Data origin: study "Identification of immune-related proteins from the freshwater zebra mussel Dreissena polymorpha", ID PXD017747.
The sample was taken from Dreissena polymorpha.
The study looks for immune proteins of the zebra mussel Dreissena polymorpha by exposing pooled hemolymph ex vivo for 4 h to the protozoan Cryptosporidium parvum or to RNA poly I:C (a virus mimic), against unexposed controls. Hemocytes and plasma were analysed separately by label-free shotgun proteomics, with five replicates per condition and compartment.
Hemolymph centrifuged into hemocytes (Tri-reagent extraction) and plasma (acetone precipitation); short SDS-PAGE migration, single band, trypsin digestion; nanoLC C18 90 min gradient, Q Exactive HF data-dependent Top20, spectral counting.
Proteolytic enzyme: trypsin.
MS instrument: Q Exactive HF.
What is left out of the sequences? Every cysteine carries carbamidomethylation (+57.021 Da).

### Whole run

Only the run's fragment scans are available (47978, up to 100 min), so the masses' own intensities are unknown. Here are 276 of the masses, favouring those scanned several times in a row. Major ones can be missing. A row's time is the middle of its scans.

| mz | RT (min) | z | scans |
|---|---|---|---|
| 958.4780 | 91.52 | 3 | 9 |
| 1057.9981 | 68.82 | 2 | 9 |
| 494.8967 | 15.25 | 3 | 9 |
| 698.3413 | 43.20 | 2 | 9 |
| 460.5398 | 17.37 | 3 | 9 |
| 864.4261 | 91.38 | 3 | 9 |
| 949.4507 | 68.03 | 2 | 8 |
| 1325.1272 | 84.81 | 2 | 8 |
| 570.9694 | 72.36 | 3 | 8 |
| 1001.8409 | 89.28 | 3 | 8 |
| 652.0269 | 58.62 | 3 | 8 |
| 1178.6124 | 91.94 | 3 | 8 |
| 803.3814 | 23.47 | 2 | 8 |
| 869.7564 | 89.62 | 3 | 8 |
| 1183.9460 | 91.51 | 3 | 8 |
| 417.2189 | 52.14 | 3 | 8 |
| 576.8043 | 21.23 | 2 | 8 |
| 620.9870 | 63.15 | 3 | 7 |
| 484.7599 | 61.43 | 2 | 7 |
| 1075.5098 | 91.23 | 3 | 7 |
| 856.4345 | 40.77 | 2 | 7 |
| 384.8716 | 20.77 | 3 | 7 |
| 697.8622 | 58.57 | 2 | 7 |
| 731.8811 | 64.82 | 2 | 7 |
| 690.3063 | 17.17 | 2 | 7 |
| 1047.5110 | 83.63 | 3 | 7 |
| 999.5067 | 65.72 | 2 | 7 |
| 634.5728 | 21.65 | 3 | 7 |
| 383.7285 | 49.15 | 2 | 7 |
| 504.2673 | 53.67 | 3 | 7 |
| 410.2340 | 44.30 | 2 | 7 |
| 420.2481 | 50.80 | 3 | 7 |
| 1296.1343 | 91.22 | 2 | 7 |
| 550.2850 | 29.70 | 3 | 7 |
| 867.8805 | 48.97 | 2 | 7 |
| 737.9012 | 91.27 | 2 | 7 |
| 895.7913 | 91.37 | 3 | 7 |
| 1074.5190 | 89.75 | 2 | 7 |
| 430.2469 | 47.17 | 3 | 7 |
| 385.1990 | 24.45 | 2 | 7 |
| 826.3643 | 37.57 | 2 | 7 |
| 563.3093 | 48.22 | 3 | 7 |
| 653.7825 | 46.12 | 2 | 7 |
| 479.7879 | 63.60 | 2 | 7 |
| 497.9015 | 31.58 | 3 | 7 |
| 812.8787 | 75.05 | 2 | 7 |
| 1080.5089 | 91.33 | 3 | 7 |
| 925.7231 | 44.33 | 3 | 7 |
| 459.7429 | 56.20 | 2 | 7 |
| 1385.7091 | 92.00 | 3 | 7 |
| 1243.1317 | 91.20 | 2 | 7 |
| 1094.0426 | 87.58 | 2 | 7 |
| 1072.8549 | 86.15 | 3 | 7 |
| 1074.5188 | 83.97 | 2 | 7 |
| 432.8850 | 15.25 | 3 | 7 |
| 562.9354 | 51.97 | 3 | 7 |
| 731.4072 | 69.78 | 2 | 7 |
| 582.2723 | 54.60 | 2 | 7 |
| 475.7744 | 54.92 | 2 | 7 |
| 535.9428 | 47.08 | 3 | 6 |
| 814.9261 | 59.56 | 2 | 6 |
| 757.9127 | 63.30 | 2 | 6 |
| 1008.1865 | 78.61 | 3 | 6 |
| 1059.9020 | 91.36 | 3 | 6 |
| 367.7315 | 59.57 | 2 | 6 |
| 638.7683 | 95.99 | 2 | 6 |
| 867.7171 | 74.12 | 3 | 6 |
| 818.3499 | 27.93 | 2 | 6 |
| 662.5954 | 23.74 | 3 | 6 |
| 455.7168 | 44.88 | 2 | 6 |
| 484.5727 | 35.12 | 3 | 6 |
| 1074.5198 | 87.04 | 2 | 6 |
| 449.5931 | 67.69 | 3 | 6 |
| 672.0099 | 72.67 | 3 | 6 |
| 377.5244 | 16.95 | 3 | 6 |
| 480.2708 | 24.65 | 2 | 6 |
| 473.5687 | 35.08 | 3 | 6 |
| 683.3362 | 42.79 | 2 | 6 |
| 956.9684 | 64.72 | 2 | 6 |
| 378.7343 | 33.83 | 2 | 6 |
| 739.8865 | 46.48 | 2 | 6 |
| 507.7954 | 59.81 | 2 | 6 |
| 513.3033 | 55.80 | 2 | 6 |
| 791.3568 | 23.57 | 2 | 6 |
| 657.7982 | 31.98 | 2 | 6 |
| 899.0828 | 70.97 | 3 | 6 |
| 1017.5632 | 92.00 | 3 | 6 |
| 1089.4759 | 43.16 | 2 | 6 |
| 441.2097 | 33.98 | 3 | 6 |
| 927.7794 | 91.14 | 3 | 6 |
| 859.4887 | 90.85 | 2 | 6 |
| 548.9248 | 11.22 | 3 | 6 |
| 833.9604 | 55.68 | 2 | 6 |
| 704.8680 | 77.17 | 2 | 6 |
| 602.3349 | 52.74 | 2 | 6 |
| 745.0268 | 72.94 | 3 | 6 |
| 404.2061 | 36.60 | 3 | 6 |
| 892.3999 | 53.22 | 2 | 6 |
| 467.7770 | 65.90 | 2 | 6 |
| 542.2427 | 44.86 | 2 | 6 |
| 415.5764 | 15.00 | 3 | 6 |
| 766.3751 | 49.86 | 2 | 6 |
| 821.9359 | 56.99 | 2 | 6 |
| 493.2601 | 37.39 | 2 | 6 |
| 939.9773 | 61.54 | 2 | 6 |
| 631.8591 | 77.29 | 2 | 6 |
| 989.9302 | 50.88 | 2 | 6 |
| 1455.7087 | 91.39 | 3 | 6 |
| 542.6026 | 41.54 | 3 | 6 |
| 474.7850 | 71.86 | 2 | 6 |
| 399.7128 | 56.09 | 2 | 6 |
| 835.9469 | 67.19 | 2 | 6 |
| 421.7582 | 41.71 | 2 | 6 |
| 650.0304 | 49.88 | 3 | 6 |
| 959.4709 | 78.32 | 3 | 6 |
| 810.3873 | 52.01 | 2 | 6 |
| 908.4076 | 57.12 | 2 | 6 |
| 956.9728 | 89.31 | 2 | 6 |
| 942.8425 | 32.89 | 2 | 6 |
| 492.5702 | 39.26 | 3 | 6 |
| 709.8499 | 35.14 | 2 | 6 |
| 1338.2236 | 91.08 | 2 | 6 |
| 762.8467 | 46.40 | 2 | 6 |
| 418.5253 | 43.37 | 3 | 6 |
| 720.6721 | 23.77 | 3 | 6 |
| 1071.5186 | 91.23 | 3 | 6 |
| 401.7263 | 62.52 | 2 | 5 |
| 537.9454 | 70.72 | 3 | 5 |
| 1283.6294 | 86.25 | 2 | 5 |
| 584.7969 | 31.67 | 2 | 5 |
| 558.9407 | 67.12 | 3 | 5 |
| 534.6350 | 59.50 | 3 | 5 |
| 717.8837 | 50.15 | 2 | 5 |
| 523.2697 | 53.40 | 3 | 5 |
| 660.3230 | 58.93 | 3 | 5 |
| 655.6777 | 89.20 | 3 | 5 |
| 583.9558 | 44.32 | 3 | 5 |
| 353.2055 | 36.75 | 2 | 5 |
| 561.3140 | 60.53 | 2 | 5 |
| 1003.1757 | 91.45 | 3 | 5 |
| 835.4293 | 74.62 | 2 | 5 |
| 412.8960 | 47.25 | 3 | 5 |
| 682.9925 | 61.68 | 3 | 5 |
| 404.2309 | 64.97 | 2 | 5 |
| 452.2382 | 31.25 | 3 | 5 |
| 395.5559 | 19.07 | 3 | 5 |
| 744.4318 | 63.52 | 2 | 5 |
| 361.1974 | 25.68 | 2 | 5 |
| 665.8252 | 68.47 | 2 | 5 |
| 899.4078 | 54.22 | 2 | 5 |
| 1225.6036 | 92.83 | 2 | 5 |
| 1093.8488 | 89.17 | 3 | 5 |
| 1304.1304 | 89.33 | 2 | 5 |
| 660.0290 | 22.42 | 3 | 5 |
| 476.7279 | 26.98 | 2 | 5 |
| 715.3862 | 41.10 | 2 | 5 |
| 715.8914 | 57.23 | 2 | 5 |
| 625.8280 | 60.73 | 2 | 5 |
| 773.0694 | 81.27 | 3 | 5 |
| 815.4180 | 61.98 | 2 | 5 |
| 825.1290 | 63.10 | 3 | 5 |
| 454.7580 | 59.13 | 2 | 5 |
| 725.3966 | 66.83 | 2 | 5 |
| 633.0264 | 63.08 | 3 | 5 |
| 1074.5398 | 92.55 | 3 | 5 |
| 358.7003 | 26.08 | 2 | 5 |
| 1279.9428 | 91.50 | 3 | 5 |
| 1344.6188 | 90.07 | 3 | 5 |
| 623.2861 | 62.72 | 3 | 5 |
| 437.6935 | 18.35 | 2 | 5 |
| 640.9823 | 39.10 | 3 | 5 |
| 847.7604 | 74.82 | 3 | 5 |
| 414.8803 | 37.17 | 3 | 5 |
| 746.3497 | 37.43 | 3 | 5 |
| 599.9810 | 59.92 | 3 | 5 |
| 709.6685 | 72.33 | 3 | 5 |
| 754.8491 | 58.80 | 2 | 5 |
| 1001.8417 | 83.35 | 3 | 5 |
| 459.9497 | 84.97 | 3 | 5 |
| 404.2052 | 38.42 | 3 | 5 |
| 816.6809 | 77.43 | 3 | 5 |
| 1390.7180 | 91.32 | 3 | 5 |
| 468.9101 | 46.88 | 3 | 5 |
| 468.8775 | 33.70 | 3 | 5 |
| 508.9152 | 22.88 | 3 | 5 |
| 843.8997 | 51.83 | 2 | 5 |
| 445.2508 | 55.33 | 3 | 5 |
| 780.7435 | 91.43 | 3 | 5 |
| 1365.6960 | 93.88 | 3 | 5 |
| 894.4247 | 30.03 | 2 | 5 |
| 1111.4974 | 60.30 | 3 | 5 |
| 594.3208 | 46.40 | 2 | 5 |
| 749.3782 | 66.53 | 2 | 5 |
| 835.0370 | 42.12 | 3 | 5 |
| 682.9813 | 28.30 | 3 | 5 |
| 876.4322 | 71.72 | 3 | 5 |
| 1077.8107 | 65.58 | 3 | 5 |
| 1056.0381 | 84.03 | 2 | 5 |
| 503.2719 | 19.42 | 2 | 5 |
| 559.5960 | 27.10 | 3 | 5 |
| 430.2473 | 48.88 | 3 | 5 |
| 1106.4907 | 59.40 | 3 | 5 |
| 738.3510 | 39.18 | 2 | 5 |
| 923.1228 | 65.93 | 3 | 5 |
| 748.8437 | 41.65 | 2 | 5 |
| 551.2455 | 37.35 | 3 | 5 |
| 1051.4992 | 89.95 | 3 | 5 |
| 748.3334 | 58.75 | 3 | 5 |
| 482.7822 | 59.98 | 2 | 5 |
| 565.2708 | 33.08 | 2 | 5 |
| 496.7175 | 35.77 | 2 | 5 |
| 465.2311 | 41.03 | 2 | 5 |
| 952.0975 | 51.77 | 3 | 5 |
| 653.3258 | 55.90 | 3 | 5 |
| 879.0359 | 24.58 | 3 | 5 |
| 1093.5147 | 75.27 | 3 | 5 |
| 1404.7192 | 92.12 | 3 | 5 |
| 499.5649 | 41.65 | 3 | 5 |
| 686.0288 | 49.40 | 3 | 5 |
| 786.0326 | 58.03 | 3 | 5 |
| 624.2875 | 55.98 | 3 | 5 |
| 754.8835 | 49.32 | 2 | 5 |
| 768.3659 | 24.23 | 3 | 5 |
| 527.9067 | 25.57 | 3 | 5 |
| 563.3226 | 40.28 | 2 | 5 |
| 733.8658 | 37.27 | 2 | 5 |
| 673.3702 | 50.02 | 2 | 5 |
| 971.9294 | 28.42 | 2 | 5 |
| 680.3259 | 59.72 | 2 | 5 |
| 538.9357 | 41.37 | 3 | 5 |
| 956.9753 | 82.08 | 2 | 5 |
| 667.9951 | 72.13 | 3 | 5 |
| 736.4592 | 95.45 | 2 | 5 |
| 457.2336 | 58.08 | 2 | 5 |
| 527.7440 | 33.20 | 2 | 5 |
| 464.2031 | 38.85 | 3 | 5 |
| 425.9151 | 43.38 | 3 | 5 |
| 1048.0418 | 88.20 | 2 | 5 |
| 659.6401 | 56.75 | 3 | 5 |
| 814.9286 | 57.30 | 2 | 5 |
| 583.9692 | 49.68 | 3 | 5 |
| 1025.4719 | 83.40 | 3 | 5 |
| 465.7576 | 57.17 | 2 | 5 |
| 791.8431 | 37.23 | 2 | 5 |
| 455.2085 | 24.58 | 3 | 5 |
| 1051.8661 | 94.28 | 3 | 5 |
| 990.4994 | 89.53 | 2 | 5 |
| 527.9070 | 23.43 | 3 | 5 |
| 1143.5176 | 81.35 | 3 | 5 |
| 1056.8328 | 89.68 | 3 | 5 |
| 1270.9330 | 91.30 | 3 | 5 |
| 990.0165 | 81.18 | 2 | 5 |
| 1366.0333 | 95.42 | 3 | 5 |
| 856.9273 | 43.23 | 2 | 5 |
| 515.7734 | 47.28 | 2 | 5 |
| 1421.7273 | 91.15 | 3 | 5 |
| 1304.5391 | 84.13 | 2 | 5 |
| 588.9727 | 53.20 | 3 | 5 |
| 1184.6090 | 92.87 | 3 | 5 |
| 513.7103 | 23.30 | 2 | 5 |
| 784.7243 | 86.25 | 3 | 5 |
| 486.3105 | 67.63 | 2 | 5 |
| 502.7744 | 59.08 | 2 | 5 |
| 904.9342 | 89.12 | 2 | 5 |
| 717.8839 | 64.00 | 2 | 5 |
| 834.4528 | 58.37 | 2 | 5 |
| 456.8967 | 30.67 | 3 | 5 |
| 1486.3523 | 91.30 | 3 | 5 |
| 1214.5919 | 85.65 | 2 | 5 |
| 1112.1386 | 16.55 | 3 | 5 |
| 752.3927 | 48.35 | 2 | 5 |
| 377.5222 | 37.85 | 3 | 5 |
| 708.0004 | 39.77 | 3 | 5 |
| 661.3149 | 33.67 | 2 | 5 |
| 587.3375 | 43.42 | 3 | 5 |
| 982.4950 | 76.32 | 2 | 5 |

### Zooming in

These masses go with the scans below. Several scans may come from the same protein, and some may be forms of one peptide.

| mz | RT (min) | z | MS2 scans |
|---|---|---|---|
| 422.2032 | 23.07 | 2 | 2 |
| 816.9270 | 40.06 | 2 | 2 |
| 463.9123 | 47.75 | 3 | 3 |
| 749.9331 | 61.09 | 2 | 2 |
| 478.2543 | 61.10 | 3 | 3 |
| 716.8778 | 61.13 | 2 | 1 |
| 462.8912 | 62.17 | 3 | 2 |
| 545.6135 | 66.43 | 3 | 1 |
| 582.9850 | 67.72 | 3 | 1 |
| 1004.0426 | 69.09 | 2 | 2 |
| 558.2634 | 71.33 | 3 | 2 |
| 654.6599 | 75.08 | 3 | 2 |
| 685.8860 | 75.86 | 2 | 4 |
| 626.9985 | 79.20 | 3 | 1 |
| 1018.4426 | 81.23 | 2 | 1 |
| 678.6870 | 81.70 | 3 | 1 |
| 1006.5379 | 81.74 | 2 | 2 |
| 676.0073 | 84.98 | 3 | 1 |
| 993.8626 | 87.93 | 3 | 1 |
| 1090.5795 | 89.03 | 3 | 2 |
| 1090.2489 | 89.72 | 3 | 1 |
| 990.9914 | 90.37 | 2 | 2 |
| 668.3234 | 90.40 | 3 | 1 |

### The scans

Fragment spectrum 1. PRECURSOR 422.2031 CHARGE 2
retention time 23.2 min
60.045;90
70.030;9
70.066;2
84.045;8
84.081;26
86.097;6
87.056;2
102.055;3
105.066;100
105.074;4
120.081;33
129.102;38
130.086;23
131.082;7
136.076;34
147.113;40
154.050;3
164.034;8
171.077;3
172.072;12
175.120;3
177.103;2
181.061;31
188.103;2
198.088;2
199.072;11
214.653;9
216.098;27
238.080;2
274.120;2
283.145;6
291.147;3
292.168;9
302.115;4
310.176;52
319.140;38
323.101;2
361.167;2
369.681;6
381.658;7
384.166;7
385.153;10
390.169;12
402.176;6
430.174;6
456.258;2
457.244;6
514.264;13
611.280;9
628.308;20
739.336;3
Peptide call: SQNGFYK, 99%
From: Uncharacterized protein (DPMN_187041, A0A9D4I8P9)
Peaks accounted for: y1 = 147.113; y2 = 310.176; y3 = 457.244; y4 = 514.264; y5 = 628.308; b2 = 216.098; y1-H2O = 129.102; y1-NH3 = 130.086; y2-H2O = 292.168; y5-NH3 = 611.280; y6-NH3 = 739.336; b2-H2O = 198.088; b2-NH3 = 199.072; a1 = 60.045; a2 = 188.103; int. NG = 172.072; int. NGF = 319.140; Imm-Q-NH3 = 84.045; Imm-K-NH3 = 84.081; Imm-N = 87.056; Imm-F = 120.081; Imm-Y = 136.076

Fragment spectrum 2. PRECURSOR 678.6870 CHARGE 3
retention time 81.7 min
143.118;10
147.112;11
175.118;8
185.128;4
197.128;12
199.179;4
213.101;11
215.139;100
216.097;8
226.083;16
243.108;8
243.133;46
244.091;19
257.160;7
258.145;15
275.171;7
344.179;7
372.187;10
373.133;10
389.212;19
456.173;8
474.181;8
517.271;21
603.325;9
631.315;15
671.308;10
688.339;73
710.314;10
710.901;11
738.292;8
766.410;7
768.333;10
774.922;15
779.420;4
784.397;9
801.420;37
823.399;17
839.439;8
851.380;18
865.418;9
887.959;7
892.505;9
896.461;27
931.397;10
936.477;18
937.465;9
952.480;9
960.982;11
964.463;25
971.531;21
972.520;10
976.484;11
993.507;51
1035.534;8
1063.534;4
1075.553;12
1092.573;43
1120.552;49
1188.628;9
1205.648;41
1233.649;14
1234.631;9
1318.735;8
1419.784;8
Peptide call: no peptide assigned

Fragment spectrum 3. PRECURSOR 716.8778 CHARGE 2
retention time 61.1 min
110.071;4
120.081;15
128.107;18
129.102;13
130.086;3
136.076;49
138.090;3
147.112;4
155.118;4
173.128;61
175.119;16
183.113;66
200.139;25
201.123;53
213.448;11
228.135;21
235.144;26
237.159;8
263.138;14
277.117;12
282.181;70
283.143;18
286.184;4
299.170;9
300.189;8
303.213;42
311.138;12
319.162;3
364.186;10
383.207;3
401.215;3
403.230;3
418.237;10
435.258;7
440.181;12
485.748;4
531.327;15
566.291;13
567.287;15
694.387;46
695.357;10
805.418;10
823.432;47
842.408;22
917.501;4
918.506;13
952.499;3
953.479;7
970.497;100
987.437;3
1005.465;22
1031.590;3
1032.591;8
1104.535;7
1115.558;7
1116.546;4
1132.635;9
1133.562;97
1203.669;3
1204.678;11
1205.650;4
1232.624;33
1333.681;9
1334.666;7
Peptide call: VTVYFEYLDRK, 99%
From: Uncharacterized protein (DPMN_187041, A0A9D4I8P9)
Peaks accounted for: y1 = 147.112; y2 = 303.213; y3 = 418.237; y4 = 531.327; y5 = 694.387; y6 = 823.432; y7 = 970.497; y7^2+ = 485.748; y8 = 1133.562; y8^2+ = 567.287; y9 = 1232.624; y10 = 1333.681; b2 = 201.123; b3 = 300.189; y1-H2O = 129.102; y1-NH3 = 130.086; y2-NH3 = 286.184; y3-NH3 = 401.215; y6-H2O = 805.418; y7-H2O = 952.499; y7-NH3 = 953.479; y8-H2O = 1115.558; y8-NH3 = 1116.546; b2-H2O = 183.113; b3-H2O = 282.181; a2 = 173.128; int. VY-CO = 235.144; int. VY = 263.138; int. FE = 277.117; int. YF-CO = 283.143; int. YF = 311.138; int. TVY = 364.186; int. YFE = 440.181; Imm-F = 120.081; Imm-Y = 136.076

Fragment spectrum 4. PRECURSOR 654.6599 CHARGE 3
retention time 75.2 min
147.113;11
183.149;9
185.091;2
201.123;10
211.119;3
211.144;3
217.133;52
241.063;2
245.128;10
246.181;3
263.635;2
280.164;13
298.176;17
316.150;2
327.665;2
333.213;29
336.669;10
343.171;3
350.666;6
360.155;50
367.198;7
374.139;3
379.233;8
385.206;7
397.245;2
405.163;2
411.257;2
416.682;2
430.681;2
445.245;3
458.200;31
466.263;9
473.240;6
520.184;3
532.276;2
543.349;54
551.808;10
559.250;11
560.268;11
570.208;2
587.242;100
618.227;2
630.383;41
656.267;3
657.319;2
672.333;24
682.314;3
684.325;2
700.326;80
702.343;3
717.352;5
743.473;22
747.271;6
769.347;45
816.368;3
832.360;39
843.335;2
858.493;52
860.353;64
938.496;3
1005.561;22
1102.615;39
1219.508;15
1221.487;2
Peptide call: ARDDELCPFDISPISVK, 99%
From: Alpha-macroglobulin-like TED domain-containing protein (DPMN_022714, A0A9D4NPS0)
Peaks accounted for: y1 = 147.113; y2 = 246.181; y3 = 333.213; y5 = 543.349; y6 = 630.383; y7 = 743.473; y8 = 858.493; y9 = 1005.561; y10 = 1102.615; y10^2+ = 551.808; b3 = 343.171; b4 = 458.200; b5 = 587.242; b6 = 700.326; b6^2+ = 350.666; b7 = 860.353; b7^2+ = 430.681; b10 = 1219.508; b2-NH3 = 211.119; b5-NH3 = 570.208; b6-H2O = 682.314; b7-NH3 = 843.335; a5 = 559.250; a6 = 672.333; a7 = 832.360; int. PI-CO = 183.149; int. SP = 185.091; int. IS = 201.123; int. PI = 211.144; int. PF-CO = 217.133; int. PF = 245.128; int. ISP-H2O = 280.164; int. ISP = 298.176; int. DIS = 316.150; int. PFD = 360.155; int. SPIS = 385.206; int. PISV = 397.245; int. ISPI = 411.257; int. PFDI = 473.240; int. CPFD = 520.184; int. PFDIS = 560.268

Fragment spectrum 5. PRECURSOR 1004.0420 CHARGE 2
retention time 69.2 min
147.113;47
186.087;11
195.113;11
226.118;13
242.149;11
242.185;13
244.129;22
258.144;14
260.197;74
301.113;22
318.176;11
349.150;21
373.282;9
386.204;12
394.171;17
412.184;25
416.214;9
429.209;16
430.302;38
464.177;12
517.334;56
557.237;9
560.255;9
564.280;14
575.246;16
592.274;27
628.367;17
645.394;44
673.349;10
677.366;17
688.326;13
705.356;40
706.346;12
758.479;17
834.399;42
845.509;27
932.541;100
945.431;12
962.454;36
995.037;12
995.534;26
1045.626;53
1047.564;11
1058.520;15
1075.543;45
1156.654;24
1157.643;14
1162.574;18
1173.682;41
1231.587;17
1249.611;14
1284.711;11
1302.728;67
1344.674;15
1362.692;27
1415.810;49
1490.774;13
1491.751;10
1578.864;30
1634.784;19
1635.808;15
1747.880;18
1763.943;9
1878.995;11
Peptide call: KDGQYLEQISSIQSGIIK, 99%
From: Uncharacterized protein (DPMN_187041, A0A9D4I8P9)
Peaks accounted for: y1 = 147.113; y2 = 260.197; y3 = 373.282; y4 = 430.302; y5 = 517.334; y6 = 645.394; y7 = 758.479; y8 = 845.509; y9 = 932.541; y10 = 1045.626; y11 = 1173.682; y12 = 1302.728; y13 = 1415.810; y14 = 1578.864; y16 = 1763.943; y17 = 1878.995; b2 = 244.129; b4 = 429.209; b5 = 592.274; b6 = 705.356; b7 = 834.399; b8 = 962.454; b9 = 1075.543; b10 = 1162.574; b11 = 1249.611; b12 = 1362.692; b16 = 1747.880; y2-H2O = 242.185; y6-NH3 = 628.367; y11-NH3 = 1156.654; y12-H2O = 1284.711; b2-H2O = 226.118; b4-NH3 = 412.184; b5-NH3 = 575.246; b6-NH3 = 688.326; b8-NH3 = 945.431; b9-NH3 = 1058.520; b11-H2O = 1231.587; b12-H2O = 1344.674; a5 = 564.280; a6 = 677.366; precursor-H2O^2+ = 995.037; precursor-NH3^2+ = 995.534; int. GQ = 186.087; int. QI = 242.149; int. SGI = 258.144; int. DGQ = 301.113; int. GQY = 349.150; int. IQSG = 386.204; int. QISS = 416.214; int. DGQY = 464.177

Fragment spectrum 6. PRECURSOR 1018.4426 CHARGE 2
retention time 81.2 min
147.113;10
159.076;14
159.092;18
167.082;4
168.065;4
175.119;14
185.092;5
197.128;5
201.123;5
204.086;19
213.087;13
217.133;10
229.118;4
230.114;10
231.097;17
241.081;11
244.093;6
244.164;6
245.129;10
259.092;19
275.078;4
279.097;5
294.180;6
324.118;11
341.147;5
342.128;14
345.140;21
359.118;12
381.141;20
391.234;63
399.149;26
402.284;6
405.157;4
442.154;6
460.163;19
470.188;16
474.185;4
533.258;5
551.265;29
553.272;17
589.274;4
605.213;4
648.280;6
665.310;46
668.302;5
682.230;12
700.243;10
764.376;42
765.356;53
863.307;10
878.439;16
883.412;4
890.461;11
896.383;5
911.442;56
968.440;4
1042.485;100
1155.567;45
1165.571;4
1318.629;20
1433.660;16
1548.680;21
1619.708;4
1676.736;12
Peptide call: EETGADDYIMFVNCPFK, 99%
From: Uncharacterized protein (DPMN_187041, A0A9D4I8P9)
Peaks accounted for: y1 = 147.113; y2 = 294.180; y3 = 391.234; y4 = 551.265; y5 = 665.310; y6 = 764.376; y7 = 911.442; y8 = 1042.485; y9 = 1155.567; y10 = 1318.629; y11 = 1433.660; y12 = 1548.680; y13 = 1619.708; y14 = 1676.736; b2 = 259.092; y5-NH3 = 648.280; b2-H2O = 241.081; b3-H2O = 342.128; b4-H2O = 399.149; b5-H2O = 470.188; b7-H2O = 700.243; b8-H2O = 863.307; a2 = 231.097; int. TG = 159.076; int. TGA = 230.114; int. GAD = 244.093; int. IM = 245.129; int. NC = 275.078; int. DY = 279.097; int. TGAD = 345.140; int. GADD = 359.118; int. CPF = 405.157

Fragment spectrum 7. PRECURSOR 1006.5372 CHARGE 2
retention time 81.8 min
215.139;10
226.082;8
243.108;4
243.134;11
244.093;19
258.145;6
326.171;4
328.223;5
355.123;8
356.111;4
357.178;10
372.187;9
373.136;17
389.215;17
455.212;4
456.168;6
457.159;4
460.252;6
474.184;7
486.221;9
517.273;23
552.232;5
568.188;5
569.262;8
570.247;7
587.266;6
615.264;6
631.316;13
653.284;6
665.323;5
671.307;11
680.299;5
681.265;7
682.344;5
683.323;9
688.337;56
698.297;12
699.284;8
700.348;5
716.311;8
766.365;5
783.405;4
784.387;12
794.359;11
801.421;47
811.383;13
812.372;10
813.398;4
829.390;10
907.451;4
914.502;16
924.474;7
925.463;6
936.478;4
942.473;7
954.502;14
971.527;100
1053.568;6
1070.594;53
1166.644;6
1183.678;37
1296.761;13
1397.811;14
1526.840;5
Peptide call: LENEETLLVGILGNGANQK, 99%
From: Uncharacterized protein (DPMN_187041, A0A9D4I8P9)
Peaks accounted for: y3 = 389.215; y4 = 460.252; y5 = 517.273; y6 = 631.316; y7 = 688.337; y8 = 801.421; y9 = 914.502; y10 = 971.527; y11 = 1070.594; y12 = 1183.678; y13 = 1296.761; y14 = 1397.811; y15 = 1526.840; b2 = 243.134; b3 = 357.178; b4 = 486.221; b5 = 615.264; b6 = 716.311; b7 = 829.390; b8 = 942.473; y2-NH3 = 258.145; y3-NH3 = 372.187; y7-NH3 = 671.307; y8-NH3 = 784.387; y10-NH3 = 954.502; y11-NH3 = 1053.568; y12-NH3 = 1166.644; b6-H2O = 698.297; b6-NH3 = 699.284; b7-H2O = 811.383; b7-NH3 = 812.372; b8-H2O = 924.474; a2 = 215.139; a5 = 587.266; int. EN-H2O = 226.082; int. NQ = 243.108; int. EN = 244.093; int. TLL = 328.223; int. ENE-H2O = 355.123; int. ENE = 373.136; int. NEET = 474.184

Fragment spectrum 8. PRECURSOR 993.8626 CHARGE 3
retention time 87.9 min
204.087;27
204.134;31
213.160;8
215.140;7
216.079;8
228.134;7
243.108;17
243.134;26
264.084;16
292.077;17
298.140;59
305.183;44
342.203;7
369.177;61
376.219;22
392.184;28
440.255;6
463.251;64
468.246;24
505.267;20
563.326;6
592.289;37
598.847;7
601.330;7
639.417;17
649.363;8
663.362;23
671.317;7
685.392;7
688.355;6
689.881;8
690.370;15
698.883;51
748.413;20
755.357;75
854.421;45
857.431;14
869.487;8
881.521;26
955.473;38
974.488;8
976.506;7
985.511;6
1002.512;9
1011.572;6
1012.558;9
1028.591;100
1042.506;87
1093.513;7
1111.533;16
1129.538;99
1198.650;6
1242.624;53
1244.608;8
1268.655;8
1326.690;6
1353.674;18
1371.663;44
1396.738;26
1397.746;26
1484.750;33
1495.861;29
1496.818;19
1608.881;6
Peptide call: KLVQGLGGQFPAEAVLELSSTVYESATGK, 99%
From: Uncharacterized protein (DPMN_187041, A0A9D4I8P9)
Peaks accounted for: y2 = 204.134; y3 = 305.183; y4 = 376.219; y5 = 463.251; y6 = 592.289; y7 = 755.357; y8 = 854.421; y9 = 955.473; y10 = 1042.506; y11 = 1129.538; y12 = 1242.624; y13 = 1371.663; y14 = 1484.750; y19^2+ = 976.506; b6 = 639.417; b9 = 881.521; b10 = 1028.591; b11^2+ = 563.326; b12^2+ = 598.847; b13^2+ = 663.362; b14^2+ = 698.883; b15^2+ = 748.413; b17^2+ = 869.487; y7-H2O^2+ = 369.177; y11-H2O = 1111.533; b10-NH3 = 1011.572; b14-H2O^2+ = 689.881; b14-NH3^2+ = 690.370; int. LV = 213.160; int. LE-CO = 215.140; int. VQ = 228.134; int. GGQ = 243.108; int. LE = 243.134; int. PAE = 298.140; int. VLE = 342.203; int. VYE = 392.184; int. PAEAV = 468.246

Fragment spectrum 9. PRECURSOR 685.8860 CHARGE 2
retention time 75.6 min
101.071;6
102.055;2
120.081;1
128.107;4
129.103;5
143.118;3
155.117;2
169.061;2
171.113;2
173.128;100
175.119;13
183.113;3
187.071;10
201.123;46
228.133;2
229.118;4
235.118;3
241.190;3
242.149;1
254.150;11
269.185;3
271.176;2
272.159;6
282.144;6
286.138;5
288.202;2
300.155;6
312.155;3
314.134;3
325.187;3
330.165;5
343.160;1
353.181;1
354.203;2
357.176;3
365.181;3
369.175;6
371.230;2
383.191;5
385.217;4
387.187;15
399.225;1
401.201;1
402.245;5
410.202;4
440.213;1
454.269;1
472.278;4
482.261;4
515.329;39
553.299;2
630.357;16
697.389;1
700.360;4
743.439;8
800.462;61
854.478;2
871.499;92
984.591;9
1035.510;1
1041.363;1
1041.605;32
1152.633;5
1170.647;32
Peptide call: TVEGIAGLDINIR, 99%
From: Uncharacterized protein (DPMN_187041, A0A9D4I8P9)
Peaks accounted for: y1 = 175.119; y2 = 288.202; y3 = 402.245; y4 = 515.329; y5 = 630.357; y6 = 743.439; y7 = 800.462; y8 = 871.499; y9 = 984.591; y10 = 1041.605; y11 = 1170.647; b2 = 201.123; b3 = 330.165; b4 = 387.187; y2-NH3 = 271.176; y3-NH3 = 385.217; y8-NH3 = 854.478; y11-H2O = 1152.633; b2-H2O = 183.113; b3-H2O = 312.155; b4-H2O = 369.175; b5-H2O = 482.261; b6-H2O = 553.299; a2 = 173.128; int. GI-CO = 143.118; int. EG-H2O = 169.061; int. GI = 171.113; int. EG = 187.071; int. IN = 228.133; int. VE = 229.118; int. GIA = 242.149; int. EGI-H2O = 282.144; int. VEG = 286.138; int. EGI = 300.155; int. DIN = 343.160; int. AGLD = 357.176; int. VEGI = 399.225; Imm-E = 102.055

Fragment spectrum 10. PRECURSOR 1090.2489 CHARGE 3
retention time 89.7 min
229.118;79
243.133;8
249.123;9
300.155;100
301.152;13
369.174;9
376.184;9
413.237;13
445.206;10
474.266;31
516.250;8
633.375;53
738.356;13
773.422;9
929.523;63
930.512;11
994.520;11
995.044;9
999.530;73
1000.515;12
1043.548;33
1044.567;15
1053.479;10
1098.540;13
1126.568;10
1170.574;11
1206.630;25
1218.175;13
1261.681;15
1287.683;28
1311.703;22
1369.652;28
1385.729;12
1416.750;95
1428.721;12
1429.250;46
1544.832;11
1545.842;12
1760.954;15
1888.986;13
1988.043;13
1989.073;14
Peptide call: DIALSFTSGYLIVQTDKPLYNPAQPVYVR, 90%
From: Uncharacterized protein (DPMN_187041, A0A9D4I8P9)
Peaks accounted for: y5 = 633.375; y8 = 929.523; y9 = 1043.548; y10 = 1206.630; y12 = 1416.750; y13 = 1544.832; y15 = 1760.954; y16 = 1888.986; y17 = 1988.043; y17^2+ = 994.520; y23^2+ = 1311.703; b2 = 229.118; b3 = 300.155; b4 = 413.237; int. FT = 249.123; y13 iso1 = 1545.842

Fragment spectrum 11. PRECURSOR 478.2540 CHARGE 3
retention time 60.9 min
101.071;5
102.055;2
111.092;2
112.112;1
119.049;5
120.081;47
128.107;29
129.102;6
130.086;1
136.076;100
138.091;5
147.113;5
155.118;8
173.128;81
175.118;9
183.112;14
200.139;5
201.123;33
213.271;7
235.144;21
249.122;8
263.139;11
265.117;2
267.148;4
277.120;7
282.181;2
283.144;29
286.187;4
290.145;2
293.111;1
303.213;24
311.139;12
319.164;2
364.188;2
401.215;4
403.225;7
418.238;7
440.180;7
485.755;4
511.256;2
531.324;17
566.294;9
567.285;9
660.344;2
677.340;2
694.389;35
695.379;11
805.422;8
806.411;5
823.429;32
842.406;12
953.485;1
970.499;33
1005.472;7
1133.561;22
The same neutral mass as scan 3, in a different charge state and at about the same time. The peaks in common include that scan's y3, y4, y5, y6, y7, y7^2+, y8 and y8^2+.
Peptide call: VTVYFEYLDRK, 99%
From: Uncharacterized protein (DPMN_187041, A0A9D4I8P9)
Peaks accounted for: y1 = 147.113; y2 = 303.213; y3 = 418.238; y4 = 531.324; y5 = 694.389; y6 = 823.429; y7 = 970.499; y7^2+ = 485.755; y8 = 1133.561; y8^2+ = 567.285; b2 = 201.123; y1-H2O = 129.102; y1-NH3 = 130.086; y2-NH3 = 286.187; y3-NH3 = 401.215; y6-H2O = 805.422; b2-H2O = 183.112; b3-H2O = 282.181; a2 = 173.128; int. VY-CO = 235.144; int. FE-CO = 249.122; int. VY = 263.139; int. EY-CO = 265.117; int. FE = 277.120; int. YF-CO = 283.144; int. EY = 293.111; int. YF = 311.139; int. TVY = 364.188; int. YFE = 440.180; int. TVYF = 511.256; Imm-E = 102.055; Imm-F = 120.081; Imm-Y = 136.076

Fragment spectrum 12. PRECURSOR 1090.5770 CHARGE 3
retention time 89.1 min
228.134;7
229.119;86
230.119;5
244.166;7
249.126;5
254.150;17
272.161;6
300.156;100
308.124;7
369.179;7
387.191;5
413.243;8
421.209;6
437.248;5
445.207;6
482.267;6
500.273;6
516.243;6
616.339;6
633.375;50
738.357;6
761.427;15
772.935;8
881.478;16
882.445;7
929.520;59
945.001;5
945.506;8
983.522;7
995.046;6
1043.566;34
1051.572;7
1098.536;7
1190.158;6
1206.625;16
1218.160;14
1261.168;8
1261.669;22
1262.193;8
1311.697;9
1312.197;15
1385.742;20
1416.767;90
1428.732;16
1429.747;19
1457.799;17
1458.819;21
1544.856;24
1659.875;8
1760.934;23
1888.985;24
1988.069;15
Peptide call: DIALSFTSGYLIVQ(deam)TDKPLYNPAQPVYVR, 30% / anything else, 70%
From: Uncharacterized protein (DPMN_187041, A0A9D4I8P9), if the peptide is right
Peaks accounted for: y3 = 437.248; y5 = 633.375; y6 = 761.427; y8 = 929.520; y9 = 1043.566; y10 = 1206.625; y12 = 1416.767; y13 = 1544.856; y13^2+ = 772.935; y14 = 1659.875; y15 = 1760.934; y16^2+ = 945.506; y18^2+ = 1051.572; y21^2+ = 1218.160; y22^2+ = 1261.669; y23^2+ = 1312.197; y24^2+ = 1385.742; b2 = 229.119; b3 = 300.156; b4 = 413.243; b5 = 500.273; y5-NH3 = 616.339; b5-H2O = 482.267; a3 = 272.161; int. FT = 249.126; int. SGY = 308.124; int. SGYL = 421.209

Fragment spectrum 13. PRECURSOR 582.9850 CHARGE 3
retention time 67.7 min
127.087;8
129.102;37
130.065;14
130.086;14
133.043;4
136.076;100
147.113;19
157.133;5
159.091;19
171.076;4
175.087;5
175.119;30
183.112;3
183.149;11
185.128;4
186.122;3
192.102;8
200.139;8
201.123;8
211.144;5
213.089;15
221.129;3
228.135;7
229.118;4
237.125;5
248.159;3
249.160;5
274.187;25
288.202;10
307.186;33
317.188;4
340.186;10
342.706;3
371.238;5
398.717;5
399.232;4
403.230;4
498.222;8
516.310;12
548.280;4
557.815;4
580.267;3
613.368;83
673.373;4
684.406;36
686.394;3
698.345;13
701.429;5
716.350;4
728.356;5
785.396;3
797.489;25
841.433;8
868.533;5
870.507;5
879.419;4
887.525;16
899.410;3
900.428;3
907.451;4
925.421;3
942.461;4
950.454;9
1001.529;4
Peptide call: LGGK(carb)SETYAIAPIEVR, 85% / anything else, 15%
From: Uncharacterized protein (DPMN_187041, A0A9D4I8P9)
Peaks accounted for: y1 = 175.119; y2 = 274.187; y3 = 403.230; y4 = 516.310; y5 = 613.368; y5^2+ = 307.186; y6 = 684.406; y6^2+ = 342.706; y7 = 797.489; y8 = 868.533; b3 = 228.135; b4 = 399.232; b7 = 716.350; b8 = 879.419; b9 = 950.454; y10-H2O^2+ = 557.815; b7-H2O = 698.345; a3 = 200.139; a4 = 371.238; int. AI-CO = 157.133; int. PI-CO = 183.149; int. AI = 185.128; int. EV-CO = 201.123; int. PI = 211.144; int. EV = 229.118; int. PIE = 340.186; Imm-Y = 136.076

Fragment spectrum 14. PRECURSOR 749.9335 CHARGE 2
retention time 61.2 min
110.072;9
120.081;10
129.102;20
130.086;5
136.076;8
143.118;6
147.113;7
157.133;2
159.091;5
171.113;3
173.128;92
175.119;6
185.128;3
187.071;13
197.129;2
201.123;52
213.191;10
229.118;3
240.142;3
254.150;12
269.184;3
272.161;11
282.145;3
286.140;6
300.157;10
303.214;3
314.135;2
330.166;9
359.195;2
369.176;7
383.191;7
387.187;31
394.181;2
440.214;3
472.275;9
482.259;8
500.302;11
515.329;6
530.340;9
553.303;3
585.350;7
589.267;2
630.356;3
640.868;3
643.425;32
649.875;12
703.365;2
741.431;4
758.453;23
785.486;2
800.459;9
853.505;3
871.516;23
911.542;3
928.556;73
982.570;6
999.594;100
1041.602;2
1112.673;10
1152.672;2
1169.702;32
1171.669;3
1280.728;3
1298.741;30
Against scan 9, this peptide measures about 128.10 Da heavier. The peaks in common include that scan's b2, b3 and b4. Shifted by that mass: scan 9's y1 to 303.214 (y2 here), y3 to 530.340 (y4 here), y4 to 643.425 (y5 here), y5 to 758.453 (y6 here), y7 to 928.556 (y8 here).
Peptide call: TVEGIAGLDINIRK, 99%
From: Uncharacterized protein (DPMN_187041, A0A9D4I8P9)
Peaks accounted for: y1 = 147.113; y2 = 303.214; y4 = 530.340; y5 = 643.425; y6 = 758.453; y8 = 928.556; y9 = 999.594; y9^2+ = 500.302; y10 = 1112.673; y11 = 1169.702; y11^2+ = 585.350; y12 = 1298.741; y12^2+ = 649.875; b2 = 201.123; b3 = 330.166; b4 = 387.187; y1-H2O = 129.102; y1-NH3 = 130.086; y9-NH3 = 982.570; y11-NH3 = 1152.672; y12-H2O = 1280.728; y12-H2O^2+ = 640.868; b4-H2O = 369.176; b5-H2O = 482.259; b6-H2O = 553.303; a2 = 173.128; a4 = 359.195; int. GI-CO = 143.118; int. IA-CO = 157.133; int. GI = 171.113; int. IA = 185.128; int. EG = 187.071; int. VE = 229.118; int. EGI-H2O = 282.145; int. VEG = 286.140; int. EGI = 300.157

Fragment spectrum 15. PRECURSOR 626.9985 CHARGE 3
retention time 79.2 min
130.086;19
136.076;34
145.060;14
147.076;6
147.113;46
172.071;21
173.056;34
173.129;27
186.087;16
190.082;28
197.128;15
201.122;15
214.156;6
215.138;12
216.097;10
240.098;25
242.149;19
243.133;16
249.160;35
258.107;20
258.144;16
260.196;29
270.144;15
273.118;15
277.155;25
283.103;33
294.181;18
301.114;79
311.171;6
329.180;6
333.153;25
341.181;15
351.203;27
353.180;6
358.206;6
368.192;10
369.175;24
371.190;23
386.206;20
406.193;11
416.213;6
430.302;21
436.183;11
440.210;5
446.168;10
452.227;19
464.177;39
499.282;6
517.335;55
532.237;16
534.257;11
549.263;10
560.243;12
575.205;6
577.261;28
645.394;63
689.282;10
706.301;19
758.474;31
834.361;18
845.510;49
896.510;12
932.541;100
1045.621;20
Compared with scan 5, this peptide measures about 128.10 Da lighter. Recurring here: that scan's y2, y4, y5, y6, y7, y8, y9 and y10. Shifted by that mass: that scan's b4 to 301.114 (b3 here), b5 to 464.177 (b4 here), b6 to 577.261 (b5 here), b7 to 706.301 (b6 here), b8 to 834.361 (b7 here).
Peptide call: DGQYLEQISSIQSGIIK, 99%
From: Uncharacterized protein (DPMN_187041, A0A9D4I8P9)
Peaks accounted for: y1 = 147.113; y2 = 260.196; y4 = 430.302; y5 = 517.335; y6 = 645.394; y7 = 758.474; y8 = 845.510; y9 = 932.541; y10 = 1045.621; b2 = 173.056; b3 = 301.114; b4 = 464.177; b5 = 577.261; b6 = 706.301; b7 = 834.361; y1-NH3 = 130.086; b3-H2O = 283.103; b4-H2O = 446.168; b6-NH3 = 689.282; a2 = 145.060; a3 = 273.118; a4 = 436.183; a5 = 549.263; int. IS-CO = 173.129; int. GQ = 186.087; int. IS = 201.122; int. QI-CO = 214.156; int. LE-CO = 215.138; int. QS = 216.097; int. EQ-H2O = 240.098; int. QI = 242.149; int. LE = 243.133; int. YL-CO = 249.160; int. EQ = 258.107; int. SGI = 258.144; int. YL = 277.155; int. QIS-H2O = 311.171; int. QIS = 329.180; int. LEQ-H2O = 353.180; int. LEQ = 371.190; int. IQSG = 386.206; int. QISS = 416.213; int. QYLE = 534.257; Imm-Y = 136.076

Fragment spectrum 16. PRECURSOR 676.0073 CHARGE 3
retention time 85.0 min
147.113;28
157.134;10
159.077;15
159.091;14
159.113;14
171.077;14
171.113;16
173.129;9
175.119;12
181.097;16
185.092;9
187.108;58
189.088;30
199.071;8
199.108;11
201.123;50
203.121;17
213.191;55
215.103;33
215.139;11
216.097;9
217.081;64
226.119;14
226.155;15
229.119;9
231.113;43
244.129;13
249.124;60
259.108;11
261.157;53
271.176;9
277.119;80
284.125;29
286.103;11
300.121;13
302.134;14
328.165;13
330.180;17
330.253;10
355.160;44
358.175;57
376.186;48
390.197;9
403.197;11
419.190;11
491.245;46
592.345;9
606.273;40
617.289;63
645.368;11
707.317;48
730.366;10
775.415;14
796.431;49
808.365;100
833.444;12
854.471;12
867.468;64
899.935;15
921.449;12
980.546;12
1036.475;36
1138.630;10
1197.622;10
Peptide call: EFVLPTFGVDITTDTENK, 99%
From: Uncharacterized protein (DPMN_187041, A0A9D4I8P9)
Peaks accounted for: y1 = 147.113; y2 = 261.157; y3 = 390.197; y4 = 491.245; y5 = 606.273; y6 = 707.317; y7 = 808.365; y8 = 921.449; y9 = 1036.475; b2 = 277.119; b3 = 376.186; y2-NH3 = 244.129; b2-H2O = 259.108; b3-H2O = 358.175; a2 = 249.124; int. PTFG = 403.197; int. FGVD = 419.190; int. PTFGVD = 617.289

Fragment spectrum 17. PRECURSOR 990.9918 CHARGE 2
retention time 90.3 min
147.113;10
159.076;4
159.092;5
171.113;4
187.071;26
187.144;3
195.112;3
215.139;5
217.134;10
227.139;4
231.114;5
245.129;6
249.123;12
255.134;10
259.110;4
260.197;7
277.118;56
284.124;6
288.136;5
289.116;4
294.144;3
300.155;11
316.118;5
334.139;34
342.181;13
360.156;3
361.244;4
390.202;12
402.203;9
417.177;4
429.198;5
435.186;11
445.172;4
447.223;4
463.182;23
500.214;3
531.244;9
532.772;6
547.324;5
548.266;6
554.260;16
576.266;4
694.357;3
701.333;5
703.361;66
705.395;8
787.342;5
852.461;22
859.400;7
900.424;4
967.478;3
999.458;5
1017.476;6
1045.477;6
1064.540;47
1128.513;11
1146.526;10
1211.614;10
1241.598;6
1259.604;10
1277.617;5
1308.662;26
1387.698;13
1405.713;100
Peptide call: GEFELPPFPDFGTWTIK, 99%
From: Uncharacterized protein (DPMN_187041, A0A9D4I8P9)
Peaks accounted for: y1 = 147.113; y2 = 260.197; y3 = 361.244; y4 = 547.324; y6 = 705.395; y7 = 852.461; y9 = 1064.540; y9^2+ = 532.772; y10 = 1211.614; y11 = 1308.662; y12 = 1405.713; y12^2+ = 703.361; b2 = 187.071; b3 = 334.139; b4 = 463.182; b5 = 576.266; y12-H2O = 1387.698; y12-H2O^2+ = 694.357; b4-H2O = 445.172; a2 = 159.076; a4 = 435.186; int. TI-CO = 187.144; int. PP = 195.112; int. TI = 215.139; int. PF-CO = 217.134; int. PF = 245.129; int. EF-CO = 249.123; int. EF-H2O = 259.110; int. EF = 277.118; int. TW = 288.136; int. PPF = 342.181; int. FPD = 360.156; int. FEL = 390.202; int. PDFG = 417.177; int. PPFPD = 554.260; int. PPFPDF = 701.333; Imm-W = 159.092

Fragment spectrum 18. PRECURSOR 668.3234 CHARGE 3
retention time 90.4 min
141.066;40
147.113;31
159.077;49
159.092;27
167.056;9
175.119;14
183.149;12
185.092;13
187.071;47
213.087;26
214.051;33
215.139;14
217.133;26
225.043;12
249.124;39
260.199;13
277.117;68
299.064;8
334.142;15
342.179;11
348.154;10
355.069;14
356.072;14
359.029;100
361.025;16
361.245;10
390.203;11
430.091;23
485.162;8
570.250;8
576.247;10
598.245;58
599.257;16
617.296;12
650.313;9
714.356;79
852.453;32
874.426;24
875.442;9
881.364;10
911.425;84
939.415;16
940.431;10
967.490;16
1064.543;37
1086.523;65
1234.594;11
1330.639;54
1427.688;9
Peptide call: unassigned

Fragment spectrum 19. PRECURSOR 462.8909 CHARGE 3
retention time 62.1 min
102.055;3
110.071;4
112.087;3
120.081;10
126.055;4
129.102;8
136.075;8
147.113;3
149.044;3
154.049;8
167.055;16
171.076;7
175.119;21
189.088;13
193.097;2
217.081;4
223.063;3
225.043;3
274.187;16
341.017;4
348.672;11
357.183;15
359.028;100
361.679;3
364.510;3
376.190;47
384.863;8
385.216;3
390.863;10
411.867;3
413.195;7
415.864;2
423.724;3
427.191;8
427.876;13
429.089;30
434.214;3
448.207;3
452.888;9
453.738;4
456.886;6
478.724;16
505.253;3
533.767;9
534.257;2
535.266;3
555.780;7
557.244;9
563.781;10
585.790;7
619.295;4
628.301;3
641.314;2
Peptide call: SETYAIAPIEVR plus a calcium ion in place of two protons (+37.947 Da), site not determined, 50% / anything else, 50%
From: Uncharacterized protein (DPMN_187041, A0A9D4I8P9), if the peptide is right
Peaks accounted for: y1 = 175.119; y2 = 274.187; y6^2+ = 361.679; y8^2+ = 453.738; y9^2+ = 535.266; y9^3+ = 357.183; y10^2+ = 585.790; y10^3+ = 390.863; b2 = 217.081; y11-H2O^2+ = 641.314; a2 = 189.088; precursor-H2O^3+ = 456.886; Imm-E = 102.055; Imm-R-NH3 = 112.087; Imm-Y = 136.075

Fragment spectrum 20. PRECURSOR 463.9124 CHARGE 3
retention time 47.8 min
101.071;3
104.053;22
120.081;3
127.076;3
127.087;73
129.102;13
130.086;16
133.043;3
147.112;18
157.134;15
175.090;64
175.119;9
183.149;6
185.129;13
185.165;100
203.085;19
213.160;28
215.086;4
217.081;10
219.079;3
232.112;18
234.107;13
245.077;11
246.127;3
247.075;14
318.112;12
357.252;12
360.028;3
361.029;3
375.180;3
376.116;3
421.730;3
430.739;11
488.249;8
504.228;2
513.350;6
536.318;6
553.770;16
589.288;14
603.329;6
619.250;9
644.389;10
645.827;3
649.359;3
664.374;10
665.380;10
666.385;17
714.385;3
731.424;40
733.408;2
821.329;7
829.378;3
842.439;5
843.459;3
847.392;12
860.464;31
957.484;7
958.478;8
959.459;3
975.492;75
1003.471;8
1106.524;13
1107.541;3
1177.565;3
Peptide call: VLAMDESMRPIK, 99%
From: Uncharacterized protein (DPMN_187041, A0A9D4I8P9)
Peaks accounted for: y1 = 147.112; y3 = 357.252; y4 = 513.350; y5 = 644.389; y6 = 731.424; y7 = 860.464; y7^2+ = 430.739; y8 = 975.492; y8^2+ = 488.249; y9 = 1106.524; y9^2+ = 553.770; y10 = 1177.565; y10^2+ = 589.288; y11^2+ = 645.827; b2 = 213.160; y1-H2O = 129.102; y1-NH3 = 130.086; y7-H2O^2+ = 421.730; y8-H2O = 957.484; a2 = 185.165; int. LA-CO = 157.134; int. AM-CO = 175.090; int. LA = 185.129; int. AM = 203.085; int. ES = 217.081; int. SM = 219.079; int. DE = 245.077; int. MD = 247.075; int. AMD = 318.112; int. SMR = 375.180; int. MDE = 376.116; Imm-M = 104.053

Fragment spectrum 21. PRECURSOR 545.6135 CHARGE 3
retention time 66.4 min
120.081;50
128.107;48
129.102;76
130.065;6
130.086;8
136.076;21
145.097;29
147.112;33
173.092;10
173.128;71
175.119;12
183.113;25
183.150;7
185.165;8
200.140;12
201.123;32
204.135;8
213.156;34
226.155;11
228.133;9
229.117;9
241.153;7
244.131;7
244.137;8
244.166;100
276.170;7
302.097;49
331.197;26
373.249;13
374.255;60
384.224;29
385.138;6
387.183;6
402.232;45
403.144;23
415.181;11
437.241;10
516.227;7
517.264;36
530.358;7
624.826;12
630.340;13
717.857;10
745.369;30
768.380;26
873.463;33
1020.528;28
Peptide call: VTADDLFKDIDASPK, 99%
From: Uncharacterized protein (DPMN_187041, A0A9D4I8P9)
Peaks accounted for: y1 = 147.112; y2 = 244.166; y3 = 331.197; y4 = 402.232; y5 = 517.264; y6 = 630.340; y7 = 745.369; y8 = 873.463; y8^2+ = 437.241; y9 = 1020.528; y11^2+ = 624.826; y13^2+ = 717.857; y14^2+ = 768.380; b2 = 201.123; b4 = 387.183; y1-H2O = 129.102; y1-NH3 = 130.086; y2-H2O = 226.155; y4-H2O = 384.224; b2-H2O = 183.113; a2 = 173.128; int. TA-CO = 145.097; int. TA = 173.092; int. DL = 229.117; int. FK = 276.170; int. ADD = 302.097; int. TADD = 403.144; int. ADDL = 415.181; Imm-F = 120.081

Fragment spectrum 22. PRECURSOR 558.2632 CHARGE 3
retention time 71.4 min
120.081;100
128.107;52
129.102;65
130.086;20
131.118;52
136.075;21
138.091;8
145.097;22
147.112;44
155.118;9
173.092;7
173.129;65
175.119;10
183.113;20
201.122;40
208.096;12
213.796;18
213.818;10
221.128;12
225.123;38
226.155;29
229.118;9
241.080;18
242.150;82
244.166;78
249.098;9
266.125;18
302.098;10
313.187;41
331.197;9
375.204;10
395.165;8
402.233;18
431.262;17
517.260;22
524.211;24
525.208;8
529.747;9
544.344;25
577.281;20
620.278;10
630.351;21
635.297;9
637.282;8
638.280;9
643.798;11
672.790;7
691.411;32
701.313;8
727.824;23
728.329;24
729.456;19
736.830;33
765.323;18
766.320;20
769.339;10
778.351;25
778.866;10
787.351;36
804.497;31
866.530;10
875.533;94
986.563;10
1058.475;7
Against scan 21, the neutral mass is about 37.95 Da heavier. Shared peaks include scan 21's b2, y1, y2, y3, y4, y5 and y6. Shifted by that mass, divided by the ion's charge: that scan's y9 to 1058.475, y11^2+ to 643.798, y13^2+ to 736.830, y14^2+ to 787.351.
Peptide call: VTADDLFKDIDASPK + a calcium ion in place of two protons (+37.947 Da) (site open), 90%
From: Uncharacterized protein (DPMN_187041, A0A9D4I8P9)
Peaks accounted for: y1 = 147.112; y2 = 244.166; y3 = 331.197; y4 = 402.233; y5 = 517.260; y6 = 630.351; y9 = 1058.475; y9^2+ = 529.747; y11^2+ = 643.798; y12^2+ = 701.313; y13^2+ = 736.830; y14^2+ = 787.351; b2 = 201.122; y1-H2O = 129.102; y1-NH3 = 130.086; y2-H2O = 226.155; y3-H2O = 313.187; y10-H2O^2+ = 577.281; y13-H2O^2+ = 727.824; y14-H2O^2+ = 778.351; b2-H2O = 183.113; a2 = 173.129; int. TA-CO = 145.097; int. TA = 173.092; int. DL = 229.118; int. ADD = 302.098; Imm-F = 120.081; y13-H2O^2+ iso1 = 728.329

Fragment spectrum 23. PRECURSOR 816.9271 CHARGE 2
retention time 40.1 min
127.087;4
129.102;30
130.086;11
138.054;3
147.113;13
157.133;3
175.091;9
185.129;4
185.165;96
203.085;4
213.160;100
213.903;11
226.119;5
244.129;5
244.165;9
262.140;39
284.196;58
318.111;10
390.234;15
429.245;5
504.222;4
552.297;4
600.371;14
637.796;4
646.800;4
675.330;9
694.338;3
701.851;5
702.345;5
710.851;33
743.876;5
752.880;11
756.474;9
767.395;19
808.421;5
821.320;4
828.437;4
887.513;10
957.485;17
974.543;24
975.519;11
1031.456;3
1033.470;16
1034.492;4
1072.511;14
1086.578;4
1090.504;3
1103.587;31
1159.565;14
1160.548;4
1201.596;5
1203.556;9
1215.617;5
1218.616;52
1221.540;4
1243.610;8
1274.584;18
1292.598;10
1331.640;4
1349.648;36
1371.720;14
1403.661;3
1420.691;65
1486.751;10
Against scan 20, this peptide measures about 243.12 Da heavier. Recurring here: scan 20's b2 and y1. Moved by the same mass: scan 20's y3 to 600.371 (y5 here), y4 to 756.474 (y6 here), y5 to 887.513 (y7 here), y6 to 974.543 (y8 here), y7 to 1103.587 (y9 here).
Peptide call: VLAMDESMRPIKDK, 99%
From: Uncharacterized protein (DPMN_187041, A0A9D4I8P9)
Peaks accounted for: y1 = 147.113; y2 = 262.140; y3 = 390.234; y5 = 600.371; y6 = 756.474; y7 = 887.513; y8 = 974.543; y9 = 1103.587; y9^2+ = 552.297; y10 = 1218.616; y11 = 1349.648; y11^2+ = 675.330; y12 = 1420.691; y12^2+ = 710.851; y13^2+ = 767.395; b2 = 213.160; b3 = 284.196; b11 = 1243.610; b12 = 1371.720; b13 = 1486.751; b13^2+ = 743.876; y1-H2O = 129.102; y1-NH3 = 130.086; y2-H2O = 244.129; y10-NH3 = 1201.596; y11-H2O = 1331.640; y12-NH3 = 1403.661; y12-H2O^2+ = 701.851; a2 = 185.165; a11 = 1215.617; int. LA-CO = 157.133; int. AM-CO = 175.091; int. LA = 185.129; int. AM = 203.085; int. AMD = 318.111; int. ESMR = 504.222

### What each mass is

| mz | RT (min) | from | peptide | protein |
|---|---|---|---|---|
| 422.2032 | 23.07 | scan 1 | SQNGFYK | Uncharacterized protein (A0A9D4I8P9) |
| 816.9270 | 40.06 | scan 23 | VLAMDESMRPIKDK | Uncharacterized protein (A0A9D4I8P9) |
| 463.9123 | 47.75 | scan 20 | VLAMDESMRPIK | Uncharacterized protein (A0A9D4I8P9) |
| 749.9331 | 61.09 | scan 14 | TVEGIAGLDINIRK | Uncharacterized protein (A0A9D4I8P9) |
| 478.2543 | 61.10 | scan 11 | VTVYFEYLDRK | Uncharacterized protein (A0A9D4I8P9) |
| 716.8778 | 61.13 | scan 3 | VTVYFEYLDRK | Uncharacterized protein (A0A9D4I8P9) |
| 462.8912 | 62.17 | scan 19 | SETYAIAPIEVR with a calcium ion in place of two protons (+37.947 Da); the site is not settled (only a guess) | Uncharacterized protein (A0A9D4I8P9), if the peptide is right |
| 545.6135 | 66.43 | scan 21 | VTADDLFKDIDASPK | Uncharacterized protein (A0A9D4I8P9) |
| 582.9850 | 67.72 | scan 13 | LGGK(carb)SETYAIAPIEVR | Uncharacterized protein (A0A9D4I8P9) |
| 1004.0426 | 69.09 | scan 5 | KDGQYLEQISSIQSGIIK | Uncharacterized protein (A0A9D4I8P9) |
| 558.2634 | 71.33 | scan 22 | VTADDLFKDIDASPK with a calcium ion in place of two protons (+37.947 Da) (unlocalised) | Uncharacterized protein (A0A9D4I8P9) |
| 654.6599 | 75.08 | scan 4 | ARDDELCPFDISPISVK | Alpha-macroglobulin-like TED domain-containing protein (A0A9D4NPS0) |
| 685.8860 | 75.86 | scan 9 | TVEGIAGLDINIR | Uncharacterized protein (A0A9D4I8P9) |
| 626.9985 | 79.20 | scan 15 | DGQYLEQISSIQSGIIK | Uncharacterized protein (A0A9D4I8P9) |
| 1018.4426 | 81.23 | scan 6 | EETGADDYIMFVNCPFK | Uncharacterized protein (A0A9D4I8P9) |
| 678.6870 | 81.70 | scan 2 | no label | - |
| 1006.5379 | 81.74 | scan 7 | LENEETLLVGILGNGANQK | Uncharacterized protein (A0A9D4I8P9) |
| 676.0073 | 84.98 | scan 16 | EFVLPTFGVDITTDTENK | Uncharacterized protein (A0A9D4I8P9) |
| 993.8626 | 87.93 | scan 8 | KLVQGLGGQFPAEAVLELSSTVYESATGK | Uncharacterized protein (A0A9D4I8P9) |
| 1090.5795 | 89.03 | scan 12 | DIALSFTSGYLIVQ(deam)TDKPLYNPAQPVYVR (only a guess) | Uncharacterized protein (A0A9D4I8P9), if the peptide is right |
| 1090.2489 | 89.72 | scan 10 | DIALSFTSGYLIVQTDKPLYNPAQPVYVR | Uncharacterized protein (A0A9D4I8P9) |
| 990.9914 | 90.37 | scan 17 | GEFELPPFPDFGTWTIK | Uncharacterized protein (A0A9D4I8P9) |
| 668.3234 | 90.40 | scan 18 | no label | - |

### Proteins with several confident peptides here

- Scans 1, 3, 5, 6, 7, 8, 9, 10, 11, 13, 14, 15, 16, 17, 20, 21, 22 and 23: 16 peptides of Uncharacterized protein (DPMN_187041, A0A9D4I8P9). These scans cover residues 31-60, 85-99, 121-163, 187-210, 213-246, 268-281, 312-357 and 407-424 of its 896 residues. Scans 12 and 19 may belong here too.